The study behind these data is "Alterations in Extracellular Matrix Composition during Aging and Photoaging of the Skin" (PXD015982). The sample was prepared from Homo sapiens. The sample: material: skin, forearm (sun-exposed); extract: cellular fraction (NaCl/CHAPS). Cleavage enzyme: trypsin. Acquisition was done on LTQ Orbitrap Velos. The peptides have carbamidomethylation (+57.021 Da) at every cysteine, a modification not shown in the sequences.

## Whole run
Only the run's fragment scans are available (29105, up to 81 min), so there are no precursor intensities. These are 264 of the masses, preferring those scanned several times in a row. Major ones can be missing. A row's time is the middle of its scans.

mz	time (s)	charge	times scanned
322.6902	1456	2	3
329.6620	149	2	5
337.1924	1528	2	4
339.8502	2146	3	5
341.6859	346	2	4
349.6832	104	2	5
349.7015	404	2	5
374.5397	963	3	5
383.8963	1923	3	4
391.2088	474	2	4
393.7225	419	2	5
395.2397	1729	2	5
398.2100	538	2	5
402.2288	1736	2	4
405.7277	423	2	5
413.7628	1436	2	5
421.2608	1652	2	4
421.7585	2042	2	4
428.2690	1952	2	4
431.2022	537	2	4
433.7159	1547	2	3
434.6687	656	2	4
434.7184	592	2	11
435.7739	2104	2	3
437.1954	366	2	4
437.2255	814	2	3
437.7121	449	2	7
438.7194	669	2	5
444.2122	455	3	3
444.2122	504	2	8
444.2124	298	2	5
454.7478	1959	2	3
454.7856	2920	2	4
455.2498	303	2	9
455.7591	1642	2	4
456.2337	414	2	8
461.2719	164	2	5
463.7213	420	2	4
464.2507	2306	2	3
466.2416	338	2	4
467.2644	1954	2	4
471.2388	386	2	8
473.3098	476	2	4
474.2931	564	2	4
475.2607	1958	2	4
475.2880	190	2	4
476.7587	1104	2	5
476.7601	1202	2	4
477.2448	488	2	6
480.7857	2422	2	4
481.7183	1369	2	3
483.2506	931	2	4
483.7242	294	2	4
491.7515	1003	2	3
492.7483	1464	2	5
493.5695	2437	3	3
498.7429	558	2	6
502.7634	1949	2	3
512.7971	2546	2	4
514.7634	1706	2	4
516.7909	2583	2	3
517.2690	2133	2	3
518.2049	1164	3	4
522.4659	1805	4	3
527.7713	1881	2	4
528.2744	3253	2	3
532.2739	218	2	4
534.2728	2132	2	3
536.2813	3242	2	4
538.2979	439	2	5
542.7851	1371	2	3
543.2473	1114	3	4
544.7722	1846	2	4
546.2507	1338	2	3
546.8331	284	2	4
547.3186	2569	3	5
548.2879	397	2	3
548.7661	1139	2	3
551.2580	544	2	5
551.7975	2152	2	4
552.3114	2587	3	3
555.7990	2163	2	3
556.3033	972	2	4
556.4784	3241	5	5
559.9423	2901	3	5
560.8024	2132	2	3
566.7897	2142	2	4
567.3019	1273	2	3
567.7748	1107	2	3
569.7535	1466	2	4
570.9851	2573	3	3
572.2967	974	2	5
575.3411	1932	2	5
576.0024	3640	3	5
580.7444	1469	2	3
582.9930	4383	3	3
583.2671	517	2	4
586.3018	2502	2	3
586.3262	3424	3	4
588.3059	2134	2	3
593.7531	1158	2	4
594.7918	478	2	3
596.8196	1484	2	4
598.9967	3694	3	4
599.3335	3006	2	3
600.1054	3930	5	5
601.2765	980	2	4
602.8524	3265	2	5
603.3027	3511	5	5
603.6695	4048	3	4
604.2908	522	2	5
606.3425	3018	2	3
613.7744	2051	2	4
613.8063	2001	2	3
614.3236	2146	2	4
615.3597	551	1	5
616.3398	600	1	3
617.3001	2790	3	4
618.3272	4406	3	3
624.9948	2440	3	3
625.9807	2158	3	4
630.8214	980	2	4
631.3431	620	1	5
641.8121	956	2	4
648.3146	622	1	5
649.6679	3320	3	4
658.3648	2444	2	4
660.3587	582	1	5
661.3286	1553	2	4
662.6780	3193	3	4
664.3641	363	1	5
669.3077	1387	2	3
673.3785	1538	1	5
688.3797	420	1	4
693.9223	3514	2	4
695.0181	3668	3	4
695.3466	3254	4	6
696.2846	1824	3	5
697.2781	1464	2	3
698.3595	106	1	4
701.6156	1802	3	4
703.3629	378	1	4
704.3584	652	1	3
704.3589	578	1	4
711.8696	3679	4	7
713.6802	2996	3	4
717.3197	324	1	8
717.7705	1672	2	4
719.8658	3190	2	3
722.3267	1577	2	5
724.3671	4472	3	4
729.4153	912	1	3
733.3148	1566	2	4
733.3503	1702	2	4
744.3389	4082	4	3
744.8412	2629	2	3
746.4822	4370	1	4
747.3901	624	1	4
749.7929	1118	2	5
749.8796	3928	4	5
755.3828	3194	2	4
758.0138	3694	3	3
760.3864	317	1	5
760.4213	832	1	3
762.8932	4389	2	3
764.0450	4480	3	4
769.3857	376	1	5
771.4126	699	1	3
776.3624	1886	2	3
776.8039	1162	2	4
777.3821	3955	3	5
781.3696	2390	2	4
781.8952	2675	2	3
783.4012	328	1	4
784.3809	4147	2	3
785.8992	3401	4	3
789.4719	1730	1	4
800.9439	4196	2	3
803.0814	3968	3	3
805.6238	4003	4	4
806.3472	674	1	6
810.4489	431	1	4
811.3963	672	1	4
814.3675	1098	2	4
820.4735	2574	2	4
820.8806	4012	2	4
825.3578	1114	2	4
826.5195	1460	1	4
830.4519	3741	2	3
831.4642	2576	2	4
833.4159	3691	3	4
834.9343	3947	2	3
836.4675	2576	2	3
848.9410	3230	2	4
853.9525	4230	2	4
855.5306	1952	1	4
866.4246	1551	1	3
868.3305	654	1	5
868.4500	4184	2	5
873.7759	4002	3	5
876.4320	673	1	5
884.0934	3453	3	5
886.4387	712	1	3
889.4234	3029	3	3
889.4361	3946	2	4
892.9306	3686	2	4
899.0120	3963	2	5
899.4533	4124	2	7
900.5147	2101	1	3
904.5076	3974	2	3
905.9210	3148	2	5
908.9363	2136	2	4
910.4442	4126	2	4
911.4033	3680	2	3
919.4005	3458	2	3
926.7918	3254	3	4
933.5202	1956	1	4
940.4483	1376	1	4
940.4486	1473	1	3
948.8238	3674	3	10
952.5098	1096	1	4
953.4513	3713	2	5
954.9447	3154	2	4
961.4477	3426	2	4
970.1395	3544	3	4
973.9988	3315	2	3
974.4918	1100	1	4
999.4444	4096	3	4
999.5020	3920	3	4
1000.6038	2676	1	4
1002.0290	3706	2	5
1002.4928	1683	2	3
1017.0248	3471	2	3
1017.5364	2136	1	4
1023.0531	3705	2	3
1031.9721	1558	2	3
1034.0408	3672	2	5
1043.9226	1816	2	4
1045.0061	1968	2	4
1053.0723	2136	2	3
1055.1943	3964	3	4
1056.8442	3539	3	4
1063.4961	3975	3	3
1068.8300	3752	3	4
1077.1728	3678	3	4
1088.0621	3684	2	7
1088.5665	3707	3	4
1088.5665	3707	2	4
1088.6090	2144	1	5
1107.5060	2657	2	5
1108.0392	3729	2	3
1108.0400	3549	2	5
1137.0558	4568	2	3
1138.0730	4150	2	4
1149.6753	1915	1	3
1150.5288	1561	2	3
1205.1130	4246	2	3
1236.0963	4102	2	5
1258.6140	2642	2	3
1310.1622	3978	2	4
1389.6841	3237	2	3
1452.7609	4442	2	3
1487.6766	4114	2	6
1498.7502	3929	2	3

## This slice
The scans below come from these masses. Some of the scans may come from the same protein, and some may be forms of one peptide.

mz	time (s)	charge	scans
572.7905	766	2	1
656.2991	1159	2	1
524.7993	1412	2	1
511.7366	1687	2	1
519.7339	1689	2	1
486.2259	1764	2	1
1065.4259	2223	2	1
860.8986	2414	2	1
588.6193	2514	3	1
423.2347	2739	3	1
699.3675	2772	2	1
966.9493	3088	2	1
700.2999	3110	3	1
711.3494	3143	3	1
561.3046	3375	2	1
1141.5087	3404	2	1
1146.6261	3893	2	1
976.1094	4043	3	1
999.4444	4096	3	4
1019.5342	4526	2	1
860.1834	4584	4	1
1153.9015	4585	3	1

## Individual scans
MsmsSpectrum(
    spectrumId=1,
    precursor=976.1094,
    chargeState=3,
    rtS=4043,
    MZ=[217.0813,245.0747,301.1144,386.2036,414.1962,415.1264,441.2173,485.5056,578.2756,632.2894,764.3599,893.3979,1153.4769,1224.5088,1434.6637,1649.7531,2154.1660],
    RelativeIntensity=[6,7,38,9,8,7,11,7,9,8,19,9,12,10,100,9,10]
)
Suggested sequence: GENLFAITDEGMDVPLAMEEWHHER
Confidence in the match: high, 90%
Interpreted peaks: 1434.66 -> y11+; 301.11 -> b3+; 764.36 -> y5+; 1153.48 -> y8+; 441.22 -> y3+; 1224.51 -> y9+; 893.40 -> y6+; 386.20 -> a4+; 578.28 -> y4+; 414.20 -> b4+; 245.07 -> int DE; 217.08 -> int TD

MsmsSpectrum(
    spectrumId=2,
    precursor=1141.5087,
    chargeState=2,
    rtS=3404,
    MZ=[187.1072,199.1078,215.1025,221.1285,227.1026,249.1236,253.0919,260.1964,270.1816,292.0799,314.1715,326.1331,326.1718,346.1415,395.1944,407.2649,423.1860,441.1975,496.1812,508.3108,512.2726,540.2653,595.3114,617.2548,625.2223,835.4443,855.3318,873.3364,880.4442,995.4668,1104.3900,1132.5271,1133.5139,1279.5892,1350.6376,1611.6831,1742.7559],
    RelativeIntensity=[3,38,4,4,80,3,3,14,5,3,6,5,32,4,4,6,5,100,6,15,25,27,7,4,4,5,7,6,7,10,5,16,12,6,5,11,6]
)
Suggested sequence: PEVDVMCTAFHDNEETFLK
Confidence in the match: very high, 99%
Interpreted peaks: 441.20 -> b4+; 227.10 -> b2+; 199.11 -> a2+; 326.17 -> b3+; 540.27 -> b5+; 512.27 -> a5+; 1132.53 -> y9+; 508.31 -> y4+; 260.20 -> y2+; 995.47 -> y8+; 880.44 -> y7+; 1742.76 -> y14+; 314.17 -> int VDV; 407.26 -> y3+; 1279.59 -> y10+; 496.18 -> int HDNE; 423.19 -> b4-H2O+; 1350.64 -> y11+; 215.10 -> int VD; 346.14 -> int DVM; 221.13 -> int TF-CO; 249.12 -> int TF; 292.08 -> int MC; 187.11 -> int VD-CO; 253.09 -> int HD

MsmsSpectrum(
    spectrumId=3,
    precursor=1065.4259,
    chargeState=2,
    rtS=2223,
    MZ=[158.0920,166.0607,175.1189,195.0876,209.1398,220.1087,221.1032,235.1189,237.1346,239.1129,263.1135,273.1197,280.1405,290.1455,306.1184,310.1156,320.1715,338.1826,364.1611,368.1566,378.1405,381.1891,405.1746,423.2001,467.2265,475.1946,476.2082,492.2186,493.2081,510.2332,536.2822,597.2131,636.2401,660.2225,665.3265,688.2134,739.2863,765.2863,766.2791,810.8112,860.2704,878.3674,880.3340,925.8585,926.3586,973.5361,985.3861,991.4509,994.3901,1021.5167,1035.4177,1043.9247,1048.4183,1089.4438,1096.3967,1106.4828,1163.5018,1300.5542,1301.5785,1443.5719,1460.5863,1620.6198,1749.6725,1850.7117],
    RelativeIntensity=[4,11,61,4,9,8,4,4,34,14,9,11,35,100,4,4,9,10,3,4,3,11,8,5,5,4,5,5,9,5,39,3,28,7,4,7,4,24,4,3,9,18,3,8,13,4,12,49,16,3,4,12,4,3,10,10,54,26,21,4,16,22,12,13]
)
Suggested sequence: (carb)-VHTECCHGDLLECADDR
Confidence in the match: high, 90%
Interpreted peaks: 290.15 -> y2+; 175.12 -> y1+; 1163.50 -> y10+; 991.45 -> y8+; 280.14 -> b2+; 636.24 -> y5+; 1300.55 -> y11+; 765.29 -> y6+; 1620.62 -> y13+; 878.37 -> y7+; 1460.59 -> y12+; 994.39 -> y16++; 239.11 -> int HT; 1850.71 -> y15+; 926.36 -> y15++ isotope; 1749.67 -> y14+; 985.39 -> y16-H2O++; 381.19 -> b3+; 273.12 -> y2-NH3+; 1106.48 -> y9+; 925.86 -> y15++; 405.17 -> y3+; 492.22 -> b4-H2O+; 510.23 -> b4+; 476.21 -> y4+; 423.20 -> int HGDL; 221.10 -> int HT-H2O; 1443.57 -> y12-NH3+; 368.16 -> int HTE; 195.09 -> int HG; 310.12 -> int HGD; 158.09 -> y1-NH3+; 810.81 -> y13++; 1089.44 -> y9-NH3+

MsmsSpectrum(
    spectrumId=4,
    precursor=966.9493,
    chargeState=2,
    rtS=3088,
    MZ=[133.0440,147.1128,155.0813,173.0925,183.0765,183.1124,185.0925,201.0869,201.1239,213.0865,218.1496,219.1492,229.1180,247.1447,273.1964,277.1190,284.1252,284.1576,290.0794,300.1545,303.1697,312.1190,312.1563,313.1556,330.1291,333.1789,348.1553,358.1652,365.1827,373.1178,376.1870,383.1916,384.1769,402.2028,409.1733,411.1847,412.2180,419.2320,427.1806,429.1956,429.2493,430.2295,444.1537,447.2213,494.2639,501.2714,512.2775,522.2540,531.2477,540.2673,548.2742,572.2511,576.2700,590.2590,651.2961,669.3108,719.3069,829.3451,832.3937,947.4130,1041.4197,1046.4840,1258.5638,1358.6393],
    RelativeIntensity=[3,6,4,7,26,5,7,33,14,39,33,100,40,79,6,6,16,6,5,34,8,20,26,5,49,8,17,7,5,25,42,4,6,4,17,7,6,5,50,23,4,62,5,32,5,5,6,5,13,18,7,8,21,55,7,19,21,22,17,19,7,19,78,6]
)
Suggested sequence: FVEAEVPDVDLECPDAK
Confidence in the match: very high, 99%
Interpreted peaks: 219.15 -> a2+; 247.14 -> b2+; 1258.56 -> y11+; 430.23 -> y4+; 590.26 -> y5+; 427.18 -> int PDVD; 330.13 -> int EAE; 376.19 -> b3+; 229.12 -> int VE; 213.09 -> int PD; 300.15 -> int VEA; 218.15 -> y2+; 201.09 -> int EA; 447.22 -> b4+; 183.08 -> int EA-H2O; 312.16 -> int VPD; 373.12 -> int CPD; 429.20 -> int VEAE; 719.31 -> y6+; 576.27 -> b5+; 312.12 -> int EAE-H2O; 669.31 -> int PDVDLE; 1046.48 -> y9+; 947.41 -> y8+; 540.27 -> int PDVDL; 832.39 -> y7+; 284.13 -> int PDA; 201.12 -> y2-NH3+; 333.18 -> y3+; 572.25 -> y5-H2O+; 548.27 -> a5+; 173.09 -> int EA-CO; 185.09 -> int PD-CO; 412.22 -> y4-H2O+; 147.11 -> y1+; 290.08 -> int EC; 419.23 -> a4+; 444.15 -> int CPDA; 133.04 -> immonium C(cam)

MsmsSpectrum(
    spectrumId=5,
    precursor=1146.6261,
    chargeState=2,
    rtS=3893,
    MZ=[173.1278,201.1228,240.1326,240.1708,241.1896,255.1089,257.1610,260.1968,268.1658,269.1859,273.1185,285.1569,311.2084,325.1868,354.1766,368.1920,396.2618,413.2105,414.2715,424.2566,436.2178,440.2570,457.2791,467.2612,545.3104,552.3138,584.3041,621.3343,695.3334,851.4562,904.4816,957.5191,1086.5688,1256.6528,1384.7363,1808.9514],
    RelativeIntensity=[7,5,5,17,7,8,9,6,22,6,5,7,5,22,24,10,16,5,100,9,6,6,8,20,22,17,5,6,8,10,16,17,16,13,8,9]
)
Suggested sequence: TVGGGLPGIGVQGLEGNLQMPGIK
Confidence in the match: high, 90%
Interpreted peaks: 414.27 -> y4+; 354.18 -> b5-H2O+; 268.17 -> int GLP; 325.19 -> int GGLP; 545.31 -> y5+; 467.26 -> b6-H2O+; 552.31 -> int PGIGVQ; 957.52 -> y9+; 396.26 -> y4-H2O+; 1086.57 -> y10+; 904.48 -> y18++; 1256.65 -> y12+; 424.26 -> int PGIGV; 1384.74 -> y13+; 173.13 -> a2+; 285.16 -> int GVQ; 621.33 -> b8-H2O+; 260.20 -> y2+; 240.13 -> b3-H2O+; 201.12 -> b2+

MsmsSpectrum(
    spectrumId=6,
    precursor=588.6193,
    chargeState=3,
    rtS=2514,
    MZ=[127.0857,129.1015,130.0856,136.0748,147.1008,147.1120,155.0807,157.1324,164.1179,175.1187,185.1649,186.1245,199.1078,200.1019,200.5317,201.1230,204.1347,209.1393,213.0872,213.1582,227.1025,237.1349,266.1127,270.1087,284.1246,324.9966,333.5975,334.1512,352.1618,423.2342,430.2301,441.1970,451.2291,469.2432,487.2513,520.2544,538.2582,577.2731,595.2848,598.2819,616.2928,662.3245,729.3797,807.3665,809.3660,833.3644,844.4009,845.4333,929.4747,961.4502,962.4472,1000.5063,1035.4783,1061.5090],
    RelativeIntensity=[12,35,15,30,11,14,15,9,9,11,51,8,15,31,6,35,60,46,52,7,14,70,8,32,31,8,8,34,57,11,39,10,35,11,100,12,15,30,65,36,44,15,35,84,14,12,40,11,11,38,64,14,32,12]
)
Suggested sequence: HVDVSGPDIDIEGPEGK
Confidence in the match: very high, 99%
Interpreted peaks: 487.25 -> y5+; 807.37 -> b8+; 237.13 -> b2+; 595.28 -> b6+; 204.13 -> y2+; 352.16 -> b3+; 213.09 -> int PD; 209.14 -> a2+; 616.29 -> y6+; 844.40 -> y8+; 430.23 -> y4+; 598.28 -> y6-H2O+; 129.10 -> y1-H2O+; 729.38 -> y7+; 451.23 -> b4+; 334.15 -> b3-H2O+; 270.11 -> int GPD; 1035.48 -> b10+; 284.12 -> int EGP; 577.27 -> b6-H2O+; 155.08 -> int GP; 538.26 -> b5+; 130.09 -> y1-NH3+; 199.11 -> int PE-CO; 809.37 -> b16++; 147.11 -> y1+; 227.10 -> int PE; 520.25 -> b5-H2O+; 127.09 -> int GP-CO; 423.23 -> a4+; 469.24 -> y5-H2O+; 441.20 -> int PDID; 266.11 -> int EGP-H2O; 186.12 -> y2-H2O+

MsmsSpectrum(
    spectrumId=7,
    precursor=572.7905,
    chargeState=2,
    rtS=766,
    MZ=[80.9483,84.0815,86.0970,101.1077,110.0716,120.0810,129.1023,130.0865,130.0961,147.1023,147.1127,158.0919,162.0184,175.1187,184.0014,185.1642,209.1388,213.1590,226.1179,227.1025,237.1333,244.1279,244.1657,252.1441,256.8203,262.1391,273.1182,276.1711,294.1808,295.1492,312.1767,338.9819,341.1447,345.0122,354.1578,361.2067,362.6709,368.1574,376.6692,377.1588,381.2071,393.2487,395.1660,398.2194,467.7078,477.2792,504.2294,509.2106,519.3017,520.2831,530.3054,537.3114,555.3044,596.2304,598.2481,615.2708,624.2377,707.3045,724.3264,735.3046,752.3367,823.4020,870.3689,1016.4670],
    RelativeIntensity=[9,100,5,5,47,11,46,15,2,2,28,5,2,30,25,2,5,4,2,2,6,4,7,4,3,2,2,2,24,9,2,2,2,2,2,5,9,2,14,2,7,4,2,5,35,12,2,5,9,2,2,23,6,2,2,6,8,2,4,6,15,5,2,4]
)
Suggested sequence: KDNEQHVFK
Confidence in the match: very high, 99%
Interpreted peaks: 84.08 -> immonium K-NH3; 110.07 -> immonium H; 129.10 -> y1-H2O+; 147.11 -> y1+; 294.18 -> y2+; 752.34 -> b6+; 130.09 -> y1-NH3+; 376.67 -> b6++; 120.08 -> immonium F; 615.27 -> b5+; 735.30 -> b6-NH3+; 509.21 -> int NEQH; 101.11 -> a1+; 393.25 -> y3+; 1016.47 -> y8+; 244.13 -> b2+; 377.16 -> int EQH-H2O; 598.25 -> b5-NH3+; 226.12 -> b2-H2O+; 227.10 -> b2-NH3+; 530.31 -> y4+; 276.17 -> y2-H2O+; 368.16 -> b6-NH3++; 395.17 -> int EQH; 341.14 -> b3-NH3+

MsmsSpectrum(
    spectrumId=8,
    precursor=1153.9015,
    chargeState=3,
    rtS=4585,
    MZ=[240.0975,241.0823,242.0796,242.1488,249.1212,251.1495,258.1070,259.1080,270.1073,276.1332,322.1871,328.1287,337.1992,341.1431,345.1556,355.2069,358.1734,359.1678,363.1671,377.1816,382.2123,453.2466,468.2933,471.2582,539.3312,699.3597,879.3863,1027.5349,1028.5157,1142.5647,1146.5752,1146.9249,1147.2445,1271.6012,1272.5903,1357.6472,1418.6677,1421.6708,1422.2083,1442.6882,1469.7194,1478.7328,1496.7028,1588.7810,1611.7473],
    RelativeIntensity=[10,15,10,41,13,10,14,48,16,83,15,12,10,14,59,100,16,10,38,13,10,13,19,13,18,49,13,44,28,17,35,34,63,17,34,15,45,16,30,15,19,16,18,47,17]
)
Suggested sequence: FQSAAIGALQEASEAYLVGLFEDTNLCAIHAK plus a sodium ion in place of a proton (+21.982 Da), site not determined
Confidence in the match: low, 40%
Interpreted peaks: 355.21 -> y3+; 276.13 -> b2+; 345.16 -> b3-H2O+; 699.36 -> y6+; 259.11 -> b2-NH3+; 1588.78 -> y14+; 1418.67 -> y12+; 1027.53 -> y9+; 242.15 -> int LQ; 363.17 -> b3+; 468.29 -> y4+; 1469.72 -> y27-NH3++; 1496.70 -> b15+; 539.33 -> y5+; 1271.60 -> y11+; 1142.56 -> y10+; 358.17 -> int QSAA; 1421.67 -> y26++; 1357.65 -> y24++; 322.19 -> int AIH; 251.15 -> int IH; 337.20 -> y3-H2O+

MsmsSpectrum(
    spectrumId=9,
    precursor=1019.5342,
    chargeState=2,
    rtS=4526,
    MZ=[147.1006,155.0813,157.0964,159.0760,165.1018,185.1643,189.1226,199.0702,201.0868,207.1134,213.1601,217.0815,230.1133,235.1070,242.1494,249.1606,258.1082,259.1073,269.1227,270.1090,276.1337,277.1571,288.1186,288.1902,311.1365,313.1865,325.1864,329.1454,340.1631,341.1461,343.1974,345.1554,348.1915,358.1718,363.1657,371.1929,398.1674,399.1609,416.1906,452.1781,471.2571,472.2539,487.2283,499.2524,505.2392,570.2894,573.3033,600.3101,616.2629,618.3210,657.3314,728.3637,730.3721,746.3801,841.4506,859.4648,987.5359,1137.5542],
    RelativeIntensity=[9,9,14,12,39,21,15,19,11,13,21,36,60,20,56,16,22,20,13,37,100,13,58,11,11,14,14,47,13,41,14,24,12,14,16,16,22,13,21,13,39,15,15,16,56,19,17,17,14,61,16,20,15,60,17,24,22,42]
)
Suggested sequence: FQSAAIGALQEASEAYLVGL
Confidence in the match: high, 90%
Interpreted peaks: 276.13 -> b2+; 618.32 -> b6+; 746.38 -> b8+; 230.11 -> int SAA; 288.12 -> int EAS; 505.24 -> b5+; 242.15 -> int AIG; 329.15 -> int QEA; 270.11 -> int EAS-H2O; 345.16 -> b3-H2O+; 859.46 -> b9+; 416.19 -> b4-H2O+; 728.36 -> b8-H2O+; 259.11 -> b2-NH3+; 600.31 -> b6-H2O+; 841.45 -> b9-H2O+; 657.33 -> b7-H2O+; 363.17 -> b3+; 371.19 -> int LQE; 189.12 -> y2+; 487.23 -> b5-H2O+; 358.17 -> int QSAA; 313.19 -> int ALQ; 343.20 -> int SAAI; 348.19 -> int AYL; 288.19 -> y3+; 311.14 -> int QEA-H2O

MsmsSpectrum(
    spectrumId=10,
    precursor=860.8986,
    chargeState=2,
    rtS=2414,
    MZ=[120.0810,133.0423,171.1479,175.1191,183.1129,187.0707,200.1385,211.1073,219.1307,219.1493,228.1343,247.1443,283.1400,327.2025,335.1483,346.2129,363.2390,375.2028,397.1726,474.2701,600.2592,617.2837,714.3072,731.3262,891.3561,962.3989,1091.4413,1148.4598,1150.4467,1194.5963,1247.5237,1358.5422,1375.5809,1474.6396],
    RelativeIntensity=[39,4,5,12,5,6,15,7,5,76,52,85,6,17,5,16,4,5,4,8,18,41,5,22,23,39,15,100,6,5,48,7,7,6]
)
Suggested sequence: FVVQVGEACNPNACR
Confidence in the match: very high, 99%
Interpreted peaks: 1148.46 -> y10+; 247.14 -> b2+; 219.15 -> a2+; 228.13 -> int VQ; 1247.52 -> y11+; 617.28 -> y5+; 120.08 -> immonium F; 962.40 -> y8+; 891.36 -> y7+; 731.33 -> y6+; 600.26 -> y5-NH3+; 327.20 -> int VVQ; 346.21 -> b3+; 1091.44 -> y9+; 200.14 -> int VQ-CO; 175.12 -> y1+; 474.27 -> b4+; 1375.58 -> y12+; 1358.54 -> y12-NH3+; 1474.64 -> y13+; 283.14 -> int PNA; 187.07 -> int GE; 714.31 -> y6-NH3+; 335.15 -> y2+; 133.04 -> immonium C(cam)

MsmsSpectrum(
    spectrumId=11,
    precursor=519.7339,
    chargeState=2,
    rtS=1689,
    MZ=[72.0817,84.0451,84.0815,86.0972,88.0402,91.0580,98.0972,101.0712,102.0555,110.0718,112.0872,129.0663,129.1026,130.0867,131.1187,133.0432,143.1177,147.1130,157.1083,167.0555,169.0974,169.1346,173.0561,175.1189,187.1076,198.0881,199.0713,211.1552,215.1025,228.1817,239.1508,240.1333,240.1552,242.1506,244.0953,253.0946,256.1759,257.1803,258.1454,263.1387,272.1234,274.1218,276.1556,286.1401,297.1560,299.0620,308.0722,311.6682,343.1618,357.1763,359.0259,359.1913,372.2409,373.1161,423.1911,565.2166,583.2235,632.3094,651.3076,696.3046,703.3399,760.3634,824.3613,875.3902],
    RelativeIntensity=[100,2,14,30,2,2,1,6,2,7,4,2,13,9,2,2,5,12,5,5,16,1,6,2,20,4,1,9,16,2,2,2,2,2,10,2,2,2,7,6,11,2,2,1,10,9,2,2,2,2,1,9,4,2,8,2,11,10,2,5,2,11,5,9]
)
Suggested sequence: VDGALCM(ox)EK
Confidence in the match: very high, 99%
Interpreted peaks: 72.08 -> immonium V; 86.10 -> immonium L/I; 187.11 -> a2+; 215.10 -> b2+; 84.08 -> immonium K-NH3; 129.10 -> y1-H2O+; 147.11 -> y1+; 760.36 -> y7-CH4SO+; 583.22 -> y4+; 272.12 -> b3+; 632.31 -> y5-CH4SO+; 244.10 -> int DGA; 130.09 -> y1-NH3+; 875.39 -> y8-CH4SO+; 359.19 -> y3-CH4SO+; 423.19 -> y3+; 258.15 -> y2-H2O+; 101.07 -> int GA-CO; 173.06 -> int DG; 696.30 -> y5+; 824.36 -> y7+; 308.07 -> int CM(ox); 357.18 -> int DGAL; 276.16 -> y2+; 84.05 -> immonium E-H2O; 133.04 -> immonium C(cam); 274.12 -> int LC; 242.15 -> int GAL; 703.34 -> y6-CH4SO+; 102.06 -> immonium E; 343.16 -> b4+; 129.07 -> int GA; 565.22 -> y4-H2O+; 88.04 -> immonium D

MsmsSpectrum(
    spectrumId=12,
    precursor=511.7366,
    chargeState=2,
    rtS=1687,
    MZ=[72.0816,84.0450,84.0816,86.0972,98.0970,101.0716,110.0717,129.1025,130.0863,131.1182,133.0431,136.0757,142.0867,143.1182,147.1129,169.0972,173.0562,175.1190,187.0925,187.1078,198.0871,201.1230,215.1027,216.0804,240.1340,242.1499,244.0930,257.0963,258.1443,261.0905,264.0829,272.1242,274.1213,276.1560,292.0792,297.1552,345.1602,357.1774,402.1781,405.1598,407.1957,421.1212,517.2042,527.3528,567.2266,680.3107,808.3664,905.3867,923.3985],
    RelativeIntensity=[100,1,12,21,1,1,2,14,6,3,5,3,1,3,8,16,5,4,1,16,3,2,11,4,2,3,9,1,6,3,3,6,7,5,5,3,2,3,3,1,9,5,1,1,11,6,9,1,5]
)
Relative to scan 11, this peptide measures about 15.99 Da lighter. Recurring here: that scan's b2+, b3+, y1+ and y2+. Shifted by that mass: scan 11's y3+ to 407.20, y4+ to 567.23, y5+ to 680.31, y7+ to 808.37.
Suggested sequence: VDGALCMEK
Confidence in the match: very high, 99%
Interpreted peaks: 72.08 -> immonium V; 86.10 -> immonium L/I; 187.11 -> a2+; 129.10 -> y1-H2O+; 84.08 -> immonium K-NH3; 215.10 -> b2+; 567.23 -> y4+; 244.09 -> int DGA; 808.37 -> y7+; 407.20 -> y3+; 147.11 -> y1+; 274.12 -> int LC; 258.14 -> y2-H2O+; 272.12 -> b3+; 680.31 -> y5+; 130.09 -> y1-NH3+; 923.40 -> y8+; 276.16 -> y2+; 133.04 -> immonium C(cam); 421.12 -> int CME; 292.08 -> int CM; 173.06 -> int DG; 242.15 -> int GAL; 264.08 -> int CM-CO; 357.18 -> int DGAL; 402.18 -> int GALC; 261.09 -> int ME; 345.16 -> int ALC; 84.05 -> immonium E-H2O; 905.39 -> y8-H2O+; 405.16 -> int LCM

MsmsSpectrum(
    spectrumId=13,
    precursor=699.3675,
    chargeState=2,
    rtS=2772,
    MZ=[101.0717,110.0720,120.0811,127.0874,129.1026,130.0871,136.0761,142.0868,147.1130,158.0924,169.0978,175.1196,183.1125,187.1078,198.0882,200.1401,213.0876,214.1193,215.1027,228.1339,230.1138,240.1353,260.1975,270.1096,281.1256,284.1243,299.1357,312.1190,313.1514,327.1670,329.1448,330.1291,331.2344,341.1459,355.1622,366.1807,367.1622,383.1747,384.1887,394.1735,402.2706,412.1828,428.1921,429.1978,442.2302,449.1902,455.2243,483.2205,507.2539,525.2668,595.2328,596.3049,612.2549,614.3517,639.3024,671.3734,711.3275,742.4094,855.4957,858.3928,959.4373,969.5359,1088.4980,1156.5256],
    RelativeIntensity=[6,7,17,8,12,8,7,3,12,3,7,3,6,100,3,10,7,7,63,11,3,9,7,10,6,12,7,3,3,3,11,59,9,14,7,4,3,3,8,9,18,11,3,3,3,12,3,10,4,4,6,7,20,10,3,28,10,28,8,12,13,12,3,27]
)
Suggested sequence: DVDVNIAGPDAALK
Confidence in the match: very high, 99%
Interpreted peaks: 187.11 -> a2+; 215.10 -> b2+; 330.13 -> b3+; 671.37 -> y7+; 742.41 -> y8+; 402.27 -> y4+; 341.15 -> int AGPD; 284.12 -> int PDA; 969.54 -> y10+; 129.10 -> y1-H2O+; 147.11 -> y1+; 329.14 -> int DVN; 228.13 -> int NI; 614.35 -> y6+; 200.14 -> int NI-CO; 270.11 -> int GPD; 331.23 -> y3+; 855.50 -> y9+; 130.09 -> y1-NH3+; 260.20 -> y2+; 355.16 -> int PDAA; 213.09 -> int PD; 214.12 -> int VN; 429.20 -> b4+; 312.12 -> b3-H2O+; 639.30 -> b6-NH3+; 442.23 -> int DVNI

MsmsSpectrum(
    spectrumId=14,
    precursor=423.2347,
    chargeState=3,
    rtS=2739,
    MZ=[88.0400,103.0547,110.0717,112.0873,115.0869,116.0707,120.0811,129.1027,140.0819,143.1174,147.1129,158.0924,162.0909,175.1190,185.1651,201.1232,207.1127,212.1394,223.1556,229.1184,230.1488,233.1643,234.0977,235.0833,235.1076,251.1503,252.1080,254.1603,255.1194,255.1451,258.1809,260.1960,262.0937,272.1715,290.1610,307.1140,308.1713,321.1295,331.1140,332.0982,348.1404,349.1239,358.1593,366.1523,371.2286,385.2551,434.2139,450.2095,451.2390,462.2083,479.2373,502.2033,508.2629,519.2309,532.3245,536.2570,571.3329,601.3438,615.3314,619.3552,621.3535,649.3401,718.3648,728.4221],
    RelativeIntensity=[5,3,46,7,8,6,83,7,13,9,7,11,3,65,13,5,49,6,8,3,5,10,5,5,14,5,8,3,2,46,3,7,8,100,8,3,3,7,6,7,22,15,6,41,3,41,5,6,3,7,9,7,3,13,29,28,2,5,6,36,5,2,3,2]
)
Suggested sequence: NNHIGISFIPR
Confidence in the match: high, 95%
Interpreted peaks: 272.17 -> y2+; 120.08 -> immonium F; 175.12 -> y1+; 207.11 -> int SF-CO; 255.15 -> y2-NH3+; 110.07 -> immonium H; 385.26 -> y3+; 366.15 -> b3+; 619.36 -> y5+; 532.32 -> y4+; 536.26 -> b5+; 348.14 -> b3-H2O+; 349.12 -> b3-NH3+; 235.11 -> int SF; 519.23 -> b5-NH3+; 158.09 -> y1-NH3+; 479.24 -> b4+; 252.11 -> int NH; 223.16 -> int HI-CO; 462.21 -> b4-NH3+; 112.09 -> immonium R-NH3; 201.12 -> int IS; 251.15 -> int HI; 601.34 -> y5-H2O+; 718.36 -> b7-H2O+; 308.17 -> int HIG; 254.16 -> y2-H2O+; 451.24 -> a4+; 508.26 -> a5+; 371.23 -> int IGIS; 649.34 -> b6+

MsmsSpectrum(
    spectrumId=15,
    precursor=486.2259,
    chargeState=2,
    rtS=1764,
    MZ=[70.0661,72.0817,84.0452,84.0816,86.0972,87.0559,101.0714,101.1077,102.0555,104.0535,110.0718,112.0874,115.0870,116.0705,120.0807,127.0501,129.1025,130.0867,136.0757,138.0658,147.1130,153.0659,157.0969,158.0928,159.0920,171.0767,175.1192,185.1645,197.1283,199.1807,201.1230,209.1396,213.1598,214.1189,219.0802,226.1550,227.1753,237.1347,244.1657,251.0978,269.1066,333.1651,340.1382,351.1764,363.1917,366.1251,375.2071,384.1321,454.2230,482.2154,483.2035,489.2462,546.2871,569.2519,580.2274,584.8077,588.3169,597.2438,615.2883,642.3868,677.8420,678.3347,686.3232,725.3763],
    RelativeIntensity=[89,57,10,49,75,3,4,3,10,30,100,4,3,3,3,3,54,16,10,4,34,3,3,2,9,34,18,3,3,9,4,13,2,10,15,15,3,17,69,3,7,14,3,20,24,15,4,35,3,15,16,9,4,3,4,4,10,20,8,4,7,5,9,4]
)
Suggested sequence: DMHVNMPK
Confidence in the match: very high, 99%
Interpreted peaks: 110.07 -> immonium H; 70.07 -> immonium P; 244.17 -> y2+; 72.08 -> immonium V; 129.10 -> y1-H2O+; 84.08 -> immonium K-NH3; 384.13 -> b3+; 147.11 -> y1+; 104.05 -> immonium M; 363.19 -> y6++; 597.24 -> b5+; 351.18 -> int HVN; 237.13 -> int HV; 130.09 -> y1-NH3+; 483.20 -> b4+; 482.22 -> int MHVN; 219.08 -> a2+; 366.13 -> b3-H2O+; 226.16 -> y2-H2O+; 209.14 -> int HV-CO; 588.32 -> y5+; 214.12 -> int VN; 489.25 -> y4+; 269.11 -> int MH; 375.21 -> y3+; 725.38 -> y6+; 569.25 -> a5+; 101.11 -> immonium K; 87.06 -> immonium N

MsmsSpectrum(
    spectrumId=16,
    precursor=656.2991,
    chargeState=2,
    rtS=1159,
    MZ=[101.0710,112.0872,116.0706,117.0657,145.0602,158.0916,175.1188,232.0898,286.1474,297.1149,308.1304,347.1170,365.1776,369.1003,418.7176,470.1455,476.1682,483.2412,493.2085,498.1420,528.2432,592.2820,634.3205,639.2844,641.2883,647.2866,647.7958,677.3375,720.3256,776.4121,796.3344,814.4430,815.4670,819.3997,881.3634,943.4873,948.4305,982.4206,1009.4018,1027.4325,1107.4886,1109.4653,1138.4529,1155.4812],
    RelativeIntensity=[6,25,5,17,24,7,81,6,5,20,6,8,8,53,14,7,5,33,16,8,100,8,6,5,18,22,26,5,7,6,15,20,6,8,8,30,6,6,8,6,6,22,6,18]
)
Suggested sequence: SGSDEVQVGQQR with a sodium ion in place of a proton (+21.982 Da) (unlocalised)
Confidence in the match: high, 90%
Interpreted peaks: 175.12 -> y1+; 369.10 -> b4+; 943.49 -> y8+; 647.80 -> precursor-NH3++; 112.09 -> immonium R-NH3; 145.06 -> b2+; 647.29 -> precursor-H2O++; 814.44 -> y7+; 117.07 -> a2+; 498.14 -> b5+; 881.36 -> b9+; 1009.40 -> b10+; 470.15 -> a5+; 158.09 -> y1-NH3+; 232.09 -> b3+; 101.07 -> immonium Q; 286.15 -> y2-NH3+

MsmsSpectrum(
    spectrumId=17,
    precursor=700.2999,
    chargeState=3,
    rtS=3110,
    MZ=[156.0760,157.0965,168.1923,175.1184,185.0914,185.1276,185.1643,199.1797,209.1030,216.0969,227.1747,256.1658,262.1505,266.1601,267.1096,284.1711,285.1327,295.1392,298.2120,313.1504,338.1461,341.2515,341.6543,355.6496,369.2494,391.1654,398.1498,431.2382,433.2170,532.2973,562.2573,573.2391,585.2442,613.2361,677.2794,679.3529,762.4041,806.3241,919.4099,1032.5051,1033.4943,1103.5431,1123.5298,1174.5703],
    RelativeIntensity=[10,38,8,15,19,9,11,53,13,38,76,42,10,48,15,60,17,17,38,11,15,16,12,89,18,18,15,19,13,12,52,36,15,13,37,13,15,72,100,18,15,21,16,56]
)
Suggested sequence: PSQMEHAMETM(ox)MFTFHK
Confidence in the match: low, 40%
Alternative assignments: PSQMEHAMETMM(ox)FTFHK [very low, 30%]; PSQMEHAM(ox)ETMMFTFHK [very low, 25%]
Localization is not certain.
Interpreted peaks for the leading candidate: 355.65 -> b6++; 284.17 -> y2+; 266.16 -> y2-H2O+; 157.10 -> a2+; 573.24 -> b5+; 431.24 -> y3+; 185.09 -> b2+; 391.17 -> b7++; 295.14 -> b3-H2O+; 398.15 -> int MEH; 338.15 -> int EHA; 679.35 -> y5+; 313.15 -> b3+

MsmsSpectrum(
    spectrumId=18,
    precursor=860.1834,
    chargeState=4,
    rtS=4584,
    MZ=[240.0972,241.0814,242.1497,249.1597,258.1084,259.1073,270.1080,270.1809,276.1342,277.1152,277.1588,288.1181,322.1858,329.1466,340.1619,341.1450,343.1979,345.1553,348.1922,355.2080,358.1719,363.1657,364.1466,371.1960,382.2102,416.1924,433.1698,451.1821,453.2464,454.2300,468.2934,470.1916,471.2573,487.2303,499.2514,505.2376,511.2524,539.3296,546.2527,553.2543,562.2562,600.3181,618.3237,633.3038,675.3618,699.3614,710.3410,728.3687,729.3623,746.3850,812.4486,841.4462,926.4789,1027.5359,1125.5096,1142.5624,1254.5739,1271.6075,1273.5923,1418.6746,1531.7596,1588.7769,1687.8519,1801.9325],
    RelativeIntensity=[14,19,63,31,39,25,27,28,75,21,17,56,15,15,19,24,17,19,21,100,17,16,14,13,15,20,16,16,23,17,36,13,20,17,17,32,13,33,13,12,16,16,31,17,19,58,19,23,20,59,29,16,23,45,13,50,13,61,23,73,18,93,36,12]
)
Against scan 9, this peptide measures about 1399.65 Da heavier. Recurring here: that scan's b2+, b3+, b5+, b6+ and b8+. Moved by the same mass: scan 9's y2+ to 1588.78 (y14+ here), y3+ to 1687.85 (y15+ here).
Suggested sequence: FQSAAIGALQEASEAYLVGLFEDTNLCAIHAK
Confidence in the match: very high, 99%
Interpreted peaks: 355.21 -> y3+; 1588.78 -> y14+; 276.13 -> b2+; 1418.67 -> y12+; 242.15 -> int LQ; 1271.61 -> y11+; 746.39 -> b8+; 699.36 -> y6+; 288.12 -> int EAS; 1142.56 -> y10+; 1027.54 -> y9+; 258.11 -> int QE; 468.29 -> y4+; 1687.85 -> y15+; 539.33 -> y5+; 505.24 -> b5+; 618.32 -> b6+; 812.45 -> y7+; 270.18 -> int LVG; 270.11 -> int EAS-H2O; 259.11 -> b2-NH3+; 728.37 -> b8-H2O+; 926.48 -> y8+; 348.19 -> int AYL; 416.19 -> b4-H2O+; 729.36 -> b8-NH3+; 345.16 -> b3-H2O+; 1531.76 -> y13+; 358.17 -> int QSAA; 487.23 -> b5-H2O+; 343.20 -> int SAAI; 363.17 -> b3+; 451.18 -> int SEAY; 600.32 -> b6-H2O+; 322.19 -> int AIH; 329.15 -> int QEA; 240.10 -> int QE-H2O; 511.25 -> y13+++; 1254.57 -> y11-NH3+

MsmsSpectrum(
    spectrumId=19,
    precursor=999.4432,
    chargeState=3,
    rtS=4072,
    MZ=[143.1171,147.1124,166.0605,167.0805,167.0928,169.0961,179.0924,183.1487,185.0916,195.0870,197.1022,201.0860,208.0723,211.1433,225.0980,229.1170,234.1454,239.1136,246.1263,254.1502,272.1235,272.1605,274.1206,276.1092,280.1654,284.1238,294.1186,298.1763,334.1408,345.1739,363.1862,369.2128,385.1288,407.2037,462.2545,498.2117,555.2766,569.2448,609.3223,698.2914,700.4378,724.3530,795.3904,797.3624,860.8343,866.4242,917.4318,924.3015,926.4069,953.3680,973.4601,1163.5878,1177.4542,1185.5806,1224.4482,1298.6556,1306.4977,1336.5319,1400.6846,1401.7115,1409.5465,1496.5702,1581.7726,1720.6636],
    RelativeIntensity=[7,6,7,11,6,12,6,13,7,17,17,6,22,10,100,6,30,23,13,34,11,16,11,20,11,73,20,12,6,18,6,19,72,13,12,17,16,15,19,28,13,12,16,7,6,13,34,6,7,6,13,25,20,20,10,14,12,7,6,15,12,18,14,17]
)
Suggested sequence: SHCIAEVENDEMPADLPSLAADFVESK with a sodium ion in place of a proton (+21.982 Da); the site is not settled
Confidence in the match: high, 90%
Interpreted peaks: 225.10 -> b2+; 284.12 -> int PAD; 385.13 -> b3+; 254.15 -> int SLA-H2O; 234.15 -> y2+; 698.29 -> b6+; 1163.59 -> y11+; 1177.45 -> b10+; 369.21 -> int PSLA; 609.32 -> y5+; 345.17 -> y3-H2O+; 197.10 -> a2+; 498.21 -> b4+; 1720.66 -> b15+; 795.39 -> y7+; 272.16 -> int SLA; 555.28 -> int PSLAAD; 569.24 -> b5+; 183.15 -> int LP-CO; 246.13 -> int CI-CO; 866.42 -> y8+; 724.35 -> y6+; 1306.50 -> b11+; 169.10 -> int PA; 462.25 -> y4+; 298.18 -> int LPS; 280.17 -> int LPS-H2O; 167.08 -> int PS-H2O; 274.12 -> int CI; 211.14 -> int LP; 185.09 -> int PS; 797.36 -> b7+; 926.41 -> b8+; 201.09 -> int AE; 363.19 -> y3+; 334.14 -> int ADF; 147.11 -> y1+; 229.12 -> int EV; 860.83 -> b15++

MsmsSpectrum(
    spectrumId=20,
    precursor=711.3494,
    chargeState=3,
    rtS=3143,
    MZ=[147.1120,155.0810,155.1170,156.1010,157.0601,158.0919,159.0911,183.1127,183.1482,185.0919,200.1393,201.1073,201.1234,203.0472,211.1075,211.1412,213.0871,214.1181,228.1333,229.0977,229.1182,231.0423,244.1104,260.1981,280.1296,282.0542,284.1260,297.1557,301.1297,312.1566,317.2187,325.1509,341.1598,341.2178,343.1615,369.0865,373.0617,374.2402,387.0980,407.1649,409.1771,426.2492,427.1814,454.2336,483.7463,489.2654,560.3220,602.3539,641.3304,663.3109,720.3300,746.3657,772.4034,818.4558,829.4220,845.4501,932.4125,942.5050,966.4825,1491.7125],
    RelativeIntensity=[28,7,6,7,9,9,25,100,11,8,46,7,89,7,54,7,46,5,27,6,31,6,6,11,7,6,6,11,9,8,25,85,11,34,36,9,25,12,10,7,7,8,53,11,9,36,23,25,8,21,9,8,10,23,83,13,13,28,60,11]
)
Suggested sequence: EVNLNAPDVDVHGPDWNLK
Confidence in the match: very high, 99%
Interpreted peaks: 201.12 -> a2+; 325.15 -> b3-H2O+; 829.42 -> y7+; 966.48 -> y8+; 211.11 -> b2-H2O+; 427.18 -> int PDVD; 200.14 -> int NL-CO; 213.09 -> int PD; 343.16 -> b3+; 229.12 -> b2+; 147.11 -> y1+; 228.13 -> int NL; 159.09 -> immonium W; 560.32 -> y4+; 663.31 -> int PDVDVH; 374.24 -> y3+; 1491.71 -> y13+; 260.20 -> y2+; 772.40 -> y6+; 483.75 -> y8++; 301.13 -> int WN; 746.37 -> y13++; 185.09 -> int PD-CO; 641.33 -> b6+; 312.16 -> int PDV; 155.08 -> int GP; 407.16 -> int HGPD; 284.13 -> int APD; 214.12 -> int VN

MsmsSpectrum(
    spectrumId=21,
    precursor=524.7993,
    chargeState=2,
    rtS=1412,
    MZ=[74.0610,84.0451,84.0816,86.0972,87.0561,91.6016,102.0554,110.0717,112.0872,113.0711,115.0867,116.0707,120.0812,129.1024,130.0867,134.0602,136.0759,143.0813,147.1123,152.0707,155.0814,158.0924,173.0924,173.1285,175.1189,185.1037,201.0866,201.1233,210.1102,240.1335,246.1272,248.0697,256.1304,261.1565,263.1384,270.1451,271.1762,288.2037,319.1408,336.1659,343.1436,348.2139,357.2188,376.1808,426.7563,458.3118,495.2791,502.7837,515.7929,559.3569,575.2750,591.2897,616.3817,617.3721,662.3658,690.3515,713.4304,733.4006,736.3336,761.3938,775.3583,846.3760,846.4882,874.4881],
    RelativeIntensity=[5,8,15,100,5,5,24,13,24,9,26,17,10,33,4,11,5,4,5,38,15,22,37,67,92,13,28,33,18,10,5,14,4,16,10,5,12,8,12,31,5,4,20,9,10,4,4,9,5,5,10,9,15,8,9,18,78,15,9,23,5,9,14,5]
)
Suggested sequence: not identified

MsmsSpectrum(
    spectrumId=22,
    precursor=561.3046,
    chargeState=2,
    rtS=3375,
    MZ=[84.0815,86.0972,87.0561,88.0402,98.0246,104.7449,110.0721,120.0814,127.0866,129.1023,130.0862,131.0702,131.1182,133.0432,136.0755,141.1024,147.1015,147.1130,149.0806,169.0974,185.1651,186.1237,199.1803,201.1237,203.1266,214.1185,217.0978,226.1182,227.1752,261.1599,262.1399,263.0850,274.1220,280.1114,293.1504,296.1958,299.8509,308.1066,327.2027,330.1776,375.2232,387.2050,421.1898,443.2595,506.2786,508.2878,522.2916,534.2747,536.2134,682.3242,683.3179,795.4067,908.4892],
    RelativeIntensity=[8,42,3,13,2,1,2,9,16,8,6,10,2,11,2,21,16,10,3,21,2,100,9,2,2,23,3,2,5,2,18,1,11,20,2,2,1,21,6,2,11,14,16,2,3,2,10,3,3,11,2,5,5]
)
Suggested sequence: NVLICFIDK
Confidence in the match: very high, 99%
Interpreted peaks: 186.12 -> a2+; 86.10 -> immonium L/I; 214.12 -> b2+; 308.11 -> int CF; 280.11 -> int CF-CO; 262.14 -> y2+; 421.19 -> int ICF; 387.21 -> int LIC; 88.04 -> immonium D; 682.32 -> y5+; 133.04 -> immonium C(cam); 274.12 -> int IC; 375.22 -> y3+; 522.29 -> y4+; 147.11 -> y1+; 120.08 -> immonium F; 199.18 -> int LI-CO; 129.10 -> y1-H2O+; 84.08 -> immonium K-NH3; 130.09 -> y1-NH3+; 327.20 -> b3+; 227.18 -> int LI; 795.41 -> y6+; 908.49 -> y7+; 534.27 -> int LICF; 87.06 -> a1+; 536.21 -> int CFID; 261.16 -> int FI

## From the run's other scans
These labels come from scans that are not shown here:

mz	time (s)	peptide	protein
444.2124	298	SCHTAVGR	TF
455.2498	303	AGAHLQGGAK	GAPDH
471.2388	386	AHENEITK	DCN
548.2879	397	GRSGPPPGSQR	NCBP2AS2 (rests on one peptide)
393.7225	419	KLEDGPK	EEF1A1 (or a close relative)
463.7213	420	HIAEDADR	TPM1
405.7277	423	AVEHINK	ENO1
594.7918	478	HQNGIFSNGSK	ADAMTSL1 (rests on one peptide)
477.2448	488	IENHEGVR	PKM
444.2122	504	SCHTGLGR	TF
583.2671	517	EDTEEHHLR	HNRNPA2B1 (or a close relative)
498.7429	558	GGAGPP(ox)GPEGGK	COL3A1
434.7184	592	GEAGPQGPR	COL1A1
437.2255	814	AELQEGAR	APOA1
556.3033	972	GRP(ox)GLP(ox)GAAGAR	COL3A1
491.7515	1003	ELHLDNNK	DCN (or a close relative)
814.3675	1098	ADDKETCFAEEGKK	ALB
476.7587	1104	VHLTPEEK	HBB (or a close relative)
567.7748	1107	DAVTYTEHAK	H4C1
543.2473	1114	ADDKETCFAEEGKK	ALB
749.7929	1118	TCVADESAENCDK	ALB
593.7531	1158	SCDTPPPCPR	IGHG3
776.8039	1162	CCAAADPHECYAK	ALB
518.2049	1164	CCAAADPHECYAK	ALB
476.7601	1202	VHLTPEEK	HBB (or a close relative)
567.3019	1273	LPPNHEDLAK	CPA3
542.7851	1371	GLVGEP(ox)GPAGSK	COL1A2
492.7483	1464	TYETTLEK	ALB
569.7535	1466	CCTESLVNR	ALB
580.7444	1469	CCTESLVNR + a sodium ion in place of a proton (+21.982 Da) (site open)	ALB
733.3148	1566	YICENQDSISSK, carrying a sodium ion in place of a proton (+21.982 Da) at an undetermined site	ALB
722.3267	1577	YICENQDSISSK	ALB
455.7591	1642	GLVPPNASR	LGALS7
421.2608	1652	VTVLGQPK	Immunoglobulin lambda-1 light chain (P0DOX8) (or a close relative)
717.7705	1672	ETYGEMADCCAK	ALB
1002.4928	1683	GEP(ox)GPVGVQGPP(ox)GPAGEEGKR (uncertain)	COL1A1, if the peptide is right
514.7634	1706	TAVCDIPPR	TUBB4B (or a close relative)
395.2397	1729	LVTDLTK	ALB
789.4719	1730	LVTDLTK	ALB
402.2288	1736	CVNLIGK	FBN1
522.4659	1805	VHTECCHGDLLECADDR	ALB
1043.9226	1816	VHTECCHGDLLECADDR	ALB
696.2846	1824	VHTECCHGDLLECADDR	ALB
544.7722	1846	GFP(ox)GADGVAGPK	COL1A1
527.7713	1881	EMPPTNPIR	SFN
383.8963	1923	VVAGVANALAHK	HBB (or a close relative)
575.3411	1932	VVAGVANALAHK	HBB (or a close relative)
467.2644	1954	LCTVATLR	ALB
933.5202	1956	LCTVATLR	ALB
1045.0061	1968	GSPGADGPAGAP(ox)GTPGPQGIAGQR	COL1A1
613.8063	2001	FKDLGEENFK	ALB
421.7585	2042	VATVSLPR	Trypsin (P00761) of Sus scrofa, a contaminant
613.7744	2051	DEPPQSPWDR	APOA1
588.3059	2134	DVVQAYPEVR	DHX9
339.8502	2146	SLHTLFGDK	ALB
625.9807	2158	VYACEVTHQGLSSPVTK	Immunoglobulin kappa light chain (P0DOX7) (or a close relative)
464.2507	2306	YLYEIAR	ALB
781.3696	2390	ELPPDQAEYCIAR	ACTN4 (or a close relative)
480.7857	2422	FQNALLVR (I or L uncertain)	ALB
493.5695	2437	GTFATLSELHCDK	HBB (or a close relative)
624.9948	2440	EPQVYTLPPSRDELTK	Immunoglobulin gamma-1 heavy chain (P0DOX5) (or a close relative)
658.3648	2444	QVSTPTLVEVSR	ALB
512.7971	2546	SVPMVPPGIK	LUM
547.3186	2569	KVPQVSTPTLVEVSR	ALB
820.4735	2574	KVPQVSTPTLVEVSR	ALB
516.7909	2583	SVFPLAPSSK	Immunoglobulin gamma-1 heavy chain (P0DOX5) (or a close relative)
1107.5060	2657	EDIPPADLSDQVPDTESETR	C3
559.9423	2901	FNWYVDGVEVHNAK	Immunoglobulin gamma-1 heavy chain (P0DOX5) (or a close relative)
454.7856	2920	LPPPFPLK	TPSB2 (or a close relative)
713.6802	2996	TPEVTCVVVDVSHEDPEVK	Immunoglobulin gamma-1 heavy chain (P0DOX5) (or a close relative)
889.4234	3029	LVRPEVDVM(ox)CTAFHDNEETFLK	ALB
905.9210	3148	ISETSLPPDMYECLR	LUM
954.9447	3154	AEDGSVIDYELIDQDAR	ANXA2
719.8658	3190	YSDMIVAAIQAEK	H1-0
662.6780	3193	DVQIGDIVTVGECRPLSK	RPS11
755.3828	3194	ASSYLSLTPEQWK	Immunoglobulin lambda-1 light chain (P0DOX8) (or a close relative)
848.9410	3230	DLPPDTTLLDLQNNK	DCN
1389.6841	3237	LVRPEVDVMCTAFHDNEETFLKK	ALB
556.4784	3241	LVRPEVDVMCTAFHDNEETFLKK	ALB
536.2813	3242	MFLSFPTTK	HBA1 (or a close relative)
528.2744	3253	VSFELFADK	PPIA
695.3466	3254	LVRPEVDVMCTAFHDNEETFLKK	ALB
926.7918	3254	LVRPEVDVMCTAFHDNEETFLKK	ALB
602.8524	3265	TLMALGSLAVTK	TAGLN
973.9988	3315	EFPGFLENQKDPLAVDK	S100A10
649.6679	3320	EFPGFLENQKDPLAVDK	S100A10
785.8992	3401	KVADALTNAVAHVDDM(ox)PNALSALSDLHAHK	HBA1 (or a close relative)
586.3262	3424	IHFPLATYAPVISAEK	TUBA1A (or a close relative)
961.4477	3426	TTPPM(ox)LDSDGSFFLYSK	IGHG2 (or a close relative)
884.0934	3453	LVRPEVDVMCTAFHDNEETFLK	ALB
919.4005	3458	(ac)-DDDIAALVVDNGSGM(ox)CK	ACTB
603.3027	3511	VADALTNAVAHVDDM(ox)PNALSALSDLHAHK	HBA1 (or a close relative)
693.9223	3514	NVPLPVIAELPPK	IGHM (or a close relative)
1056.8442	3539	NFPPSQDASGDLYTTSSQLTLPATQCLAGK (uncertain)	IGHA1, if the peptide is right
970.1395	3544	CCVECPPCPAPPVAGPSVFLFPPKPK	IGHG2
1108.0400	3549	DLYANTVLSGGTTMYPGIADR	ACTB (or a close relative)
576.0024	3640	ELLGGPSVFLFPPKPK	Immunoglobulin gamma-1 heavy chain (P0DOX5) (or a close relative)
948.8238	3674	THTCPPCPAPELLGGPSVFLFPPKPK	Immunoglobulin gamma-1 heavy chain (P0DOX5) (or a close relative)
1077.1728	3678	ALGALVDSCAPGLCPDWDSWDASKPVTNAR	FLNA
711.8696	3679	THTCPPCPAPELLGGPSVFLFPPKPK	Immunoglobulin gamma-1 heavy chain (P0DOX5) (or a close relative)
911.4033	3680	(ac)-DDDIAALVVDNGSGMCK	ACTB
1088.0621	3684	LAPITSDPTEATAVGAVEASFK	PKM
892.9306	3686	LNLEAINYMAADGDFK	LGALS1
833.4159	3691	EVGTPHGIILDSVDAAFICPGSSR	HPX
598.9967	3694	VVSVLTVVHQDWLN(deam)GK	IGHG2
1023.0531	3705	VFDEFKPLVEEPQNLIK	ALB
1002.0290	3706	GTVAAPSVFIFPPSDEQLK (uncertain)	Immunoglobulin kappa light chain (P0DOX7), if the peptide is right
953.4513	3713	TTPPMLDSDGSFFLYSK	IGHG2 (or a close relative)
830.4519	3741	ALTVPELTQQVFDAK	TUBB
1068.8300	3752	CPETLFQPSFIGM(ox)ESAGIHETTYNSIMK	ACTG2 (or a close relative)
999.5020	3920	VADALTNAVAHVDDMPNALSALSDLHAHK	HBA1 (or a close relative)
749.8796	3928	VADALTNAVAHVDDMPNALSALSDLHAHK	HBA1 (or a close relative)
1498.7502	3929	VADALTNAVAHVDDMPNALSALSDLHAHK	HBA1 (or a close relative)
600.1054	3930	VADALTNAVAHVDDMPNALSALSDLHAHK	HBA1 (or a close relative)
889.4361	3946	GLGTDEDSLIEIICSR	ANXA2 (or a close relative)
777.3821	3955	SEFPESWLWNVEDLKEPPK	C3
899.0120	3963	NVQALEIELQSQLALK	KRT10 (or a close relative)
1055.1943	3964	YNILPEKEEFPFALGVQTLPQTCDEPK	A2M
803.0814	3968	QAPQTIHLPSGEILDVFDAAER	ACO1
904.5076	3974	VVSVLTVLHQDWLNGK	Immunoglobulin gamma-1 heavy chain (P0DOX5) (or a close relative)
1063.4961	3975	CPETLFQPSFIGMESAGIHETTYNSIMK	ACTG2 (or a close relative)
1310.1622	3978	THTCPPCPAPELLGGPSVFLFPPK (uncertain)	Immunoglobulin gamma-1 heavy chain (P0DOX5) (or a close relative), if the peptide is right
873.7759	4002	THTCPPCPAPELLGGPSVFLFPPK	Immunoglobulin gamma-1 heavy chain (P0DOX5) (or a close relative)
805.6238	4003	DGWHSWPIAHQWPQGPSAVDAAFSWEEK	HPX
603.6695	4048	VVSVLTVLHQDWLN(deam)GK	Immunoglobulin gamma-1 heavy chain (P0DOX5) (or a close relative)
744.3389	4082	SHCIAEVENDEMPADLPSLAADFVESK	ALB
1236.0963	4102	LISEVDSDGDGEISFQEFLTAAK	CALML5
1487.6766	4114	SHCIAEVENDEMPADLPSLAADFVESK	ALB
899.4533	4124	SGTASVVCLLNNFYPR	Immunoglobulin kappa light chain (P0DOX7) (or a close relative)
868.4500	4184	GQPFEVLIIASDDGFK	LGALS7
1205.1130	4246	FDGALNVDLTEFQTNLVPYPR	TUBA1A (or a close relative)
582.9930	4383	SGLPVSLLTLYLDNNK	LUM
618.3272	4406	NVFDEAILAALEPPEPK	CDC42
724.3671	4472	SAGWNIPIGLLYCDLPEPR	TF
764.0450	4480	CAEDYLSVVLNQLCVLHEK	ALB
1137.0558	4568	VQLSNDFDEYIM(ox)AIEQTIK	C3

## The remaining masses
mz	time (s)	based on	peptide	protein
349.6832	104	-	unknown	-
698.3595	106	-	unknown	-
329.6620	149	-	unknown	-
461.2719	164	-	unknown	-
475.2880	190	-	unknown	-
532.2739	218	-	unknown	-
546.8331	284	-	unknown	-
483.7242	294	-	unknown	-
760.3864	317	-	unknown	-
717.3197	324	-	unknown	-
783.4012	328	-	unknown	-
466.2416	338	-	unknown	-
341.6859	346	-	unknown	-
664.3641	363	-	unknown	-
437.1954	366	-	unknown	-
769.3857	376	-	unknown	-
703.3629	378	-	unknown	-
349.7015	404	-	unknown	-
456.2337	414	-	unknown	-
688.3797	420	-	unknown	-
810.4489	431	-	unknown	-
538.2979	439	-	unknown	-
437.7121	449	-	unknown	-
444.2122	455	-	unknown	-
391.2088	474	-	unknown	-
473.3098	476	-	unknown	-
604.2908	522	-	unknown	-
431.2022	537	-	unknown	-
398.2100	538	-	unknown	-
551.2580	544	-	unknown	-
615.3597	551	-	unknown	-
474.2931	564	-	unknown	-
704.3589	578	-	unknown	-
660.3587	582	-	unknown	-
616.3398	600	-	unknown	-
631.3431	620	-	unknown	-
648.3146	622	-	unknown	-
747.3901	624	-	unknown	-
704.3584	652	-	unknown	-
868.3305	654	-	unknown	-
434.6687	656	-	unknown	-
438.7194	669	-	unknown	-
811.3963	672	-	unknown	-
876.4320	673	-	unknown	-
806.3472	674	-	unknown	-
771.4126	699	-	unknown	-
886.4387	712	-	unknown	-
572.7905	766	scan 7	KDNEQHVFK	CFB
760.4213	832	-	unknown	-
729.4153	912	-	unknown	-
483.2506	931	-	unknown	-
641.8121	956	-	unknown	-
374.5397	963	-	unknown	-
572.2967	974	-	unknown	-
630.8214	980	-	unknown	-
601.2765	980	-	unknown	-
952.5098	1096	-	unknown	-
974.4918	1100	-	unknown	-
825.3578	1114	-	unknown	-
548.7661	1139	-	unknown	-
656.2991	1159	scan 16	SGSDEVQVGQQR and a sodium ion in place of a proton (+21.982 Da), position not fixed by the fragments	C3
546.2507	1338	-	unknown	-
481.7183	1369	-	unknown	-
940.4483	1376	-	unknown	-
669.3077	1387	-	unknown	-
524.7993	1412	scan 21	unknown	-
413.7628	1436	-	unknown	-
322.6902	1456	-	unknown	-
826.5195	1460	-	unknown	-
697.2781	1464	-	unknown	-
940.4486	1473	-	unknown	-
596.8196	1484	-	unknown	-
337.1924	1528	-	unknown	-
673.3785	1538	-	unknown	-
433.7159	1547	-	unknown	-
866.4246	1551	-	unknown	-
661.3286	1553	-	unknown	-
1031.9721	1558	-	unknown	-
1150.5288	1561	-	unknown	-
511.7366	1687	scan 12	VDGALCMEK	HPX
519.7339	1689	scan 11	VDGALCM(ox)EK	HPX
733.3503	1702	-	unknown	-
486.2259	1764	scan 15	DMHVNMPK	AHNAK
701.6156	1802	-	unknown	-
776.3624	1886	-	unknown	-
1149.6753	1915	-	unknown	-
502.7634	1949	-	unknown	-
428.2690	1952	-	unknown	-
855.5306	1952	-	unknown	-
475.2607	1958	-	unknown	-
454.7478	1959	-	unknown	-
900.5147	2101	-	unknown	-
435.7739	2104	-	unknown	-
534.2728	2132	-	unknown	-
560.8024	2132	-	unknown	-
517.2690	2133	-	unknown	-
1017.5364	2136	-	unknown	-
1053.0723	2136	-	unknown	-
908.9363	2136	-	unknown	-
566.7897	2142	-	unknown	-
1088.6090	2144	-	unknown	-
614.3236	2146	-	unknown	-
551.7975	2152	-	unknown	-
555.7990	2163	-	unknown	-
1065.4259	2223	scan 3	(carb)-VHTECCHGDLLECADDR	ALB
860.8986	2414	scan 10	FVVQVGEACNPNACR	FLNB
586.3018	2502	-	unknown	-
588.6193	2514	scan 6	HVDVSGPDIDIEGPEGK	AHNAK
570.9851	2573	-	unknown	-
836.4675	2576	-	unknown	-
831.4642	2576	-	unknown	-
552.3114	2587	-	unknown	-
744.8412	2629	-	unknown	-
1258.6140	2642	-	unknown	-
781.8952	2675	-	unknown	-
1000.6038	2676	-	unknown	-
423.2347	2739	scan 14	NNHIGISFIPR	FLNB
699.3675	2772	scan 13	DVDVNIAGPDAALK	AHNAK
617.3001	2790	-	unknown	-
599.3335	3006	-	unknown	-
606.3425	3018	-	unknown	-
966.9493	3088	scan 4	FVEAEVPDVDLECPDAK	AHNAK
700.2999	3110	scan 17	PSQMEHAMETM(ox)MFTFHK (site uncertain)	S100A10
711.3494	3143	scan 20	EVNLNAPDVDVHGPDWNLK	AHNAK
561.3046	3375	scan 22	NVLICFIDK	HLA-DRA
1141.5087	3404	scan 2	PEVDVMCTAFHDNEETFLK	ALB
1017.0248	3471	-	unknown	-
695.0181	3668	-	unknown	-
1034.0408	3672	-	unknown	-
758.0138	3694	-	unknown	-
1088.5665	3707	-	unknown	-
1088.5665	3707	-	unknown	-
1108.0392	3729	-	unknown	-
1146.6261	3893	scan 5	TVGGGLPGIGVQGLEGNLQMPGIK	AHNAK
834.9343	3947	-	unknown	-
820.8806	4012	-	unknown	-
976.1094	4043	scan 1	GENLFAITDEGMDVPLAMEEWHHER	PI16
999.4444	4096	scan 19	SHCIAEVENDEMPADLPSLAADFVESK with a sodium ion in place of a proton (+21.982 Da) (unlocalised)	ALB
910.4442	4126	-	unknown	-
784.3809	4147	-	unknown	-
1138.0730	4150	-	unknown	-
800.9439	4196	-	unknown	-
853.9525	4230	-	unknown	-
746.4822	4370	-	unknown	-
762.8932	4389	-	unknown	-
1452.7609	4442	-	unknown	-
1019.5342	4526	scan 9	FQSAAIGALQEASEAYLVGL	H3-3A
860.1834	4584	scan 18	FQSAAIGALQEASEAYLVGLFEDTNLCAIHAK	H3-3A
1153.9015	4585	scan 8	FQSAAIGALQEASEAYLVGLFEDTNLCAIHAK and a sodium ion in place of a proton (+21.982 Da), position not fixed by the fragments (only a guess)	H3-3A, if the peptide is right

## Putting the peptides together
- Scans 2, 3 and 19: 3 peptides of Albumin (ALB, P02768). These scans cover residues 142-160, 265-281 and 311-337 of its 609 residues.
- Scans 4, 5, 6, 13, 15 and 20: 6 peptides of Neuroblast differentiation-associated protein AHNAK (AHNAK, Q09666). These scans cover residues 1821-1837, 2419-2435, 3285-3292, 3455-3473, 5059-5072 and 5475-5498 of its 5890 residues.
- Scans 9 and 18: 2 peptides of Histone H3.3 (H3-3A, P84243). These scans cover residues 85-116 of its 136 residues. Scan 8 may belong here too.
- Scans 10 and 14: 2 peptides of Filamin-B (FLNB, O75369). These scans cover residues 442-456 and 1959-1969 of its 2602 residues.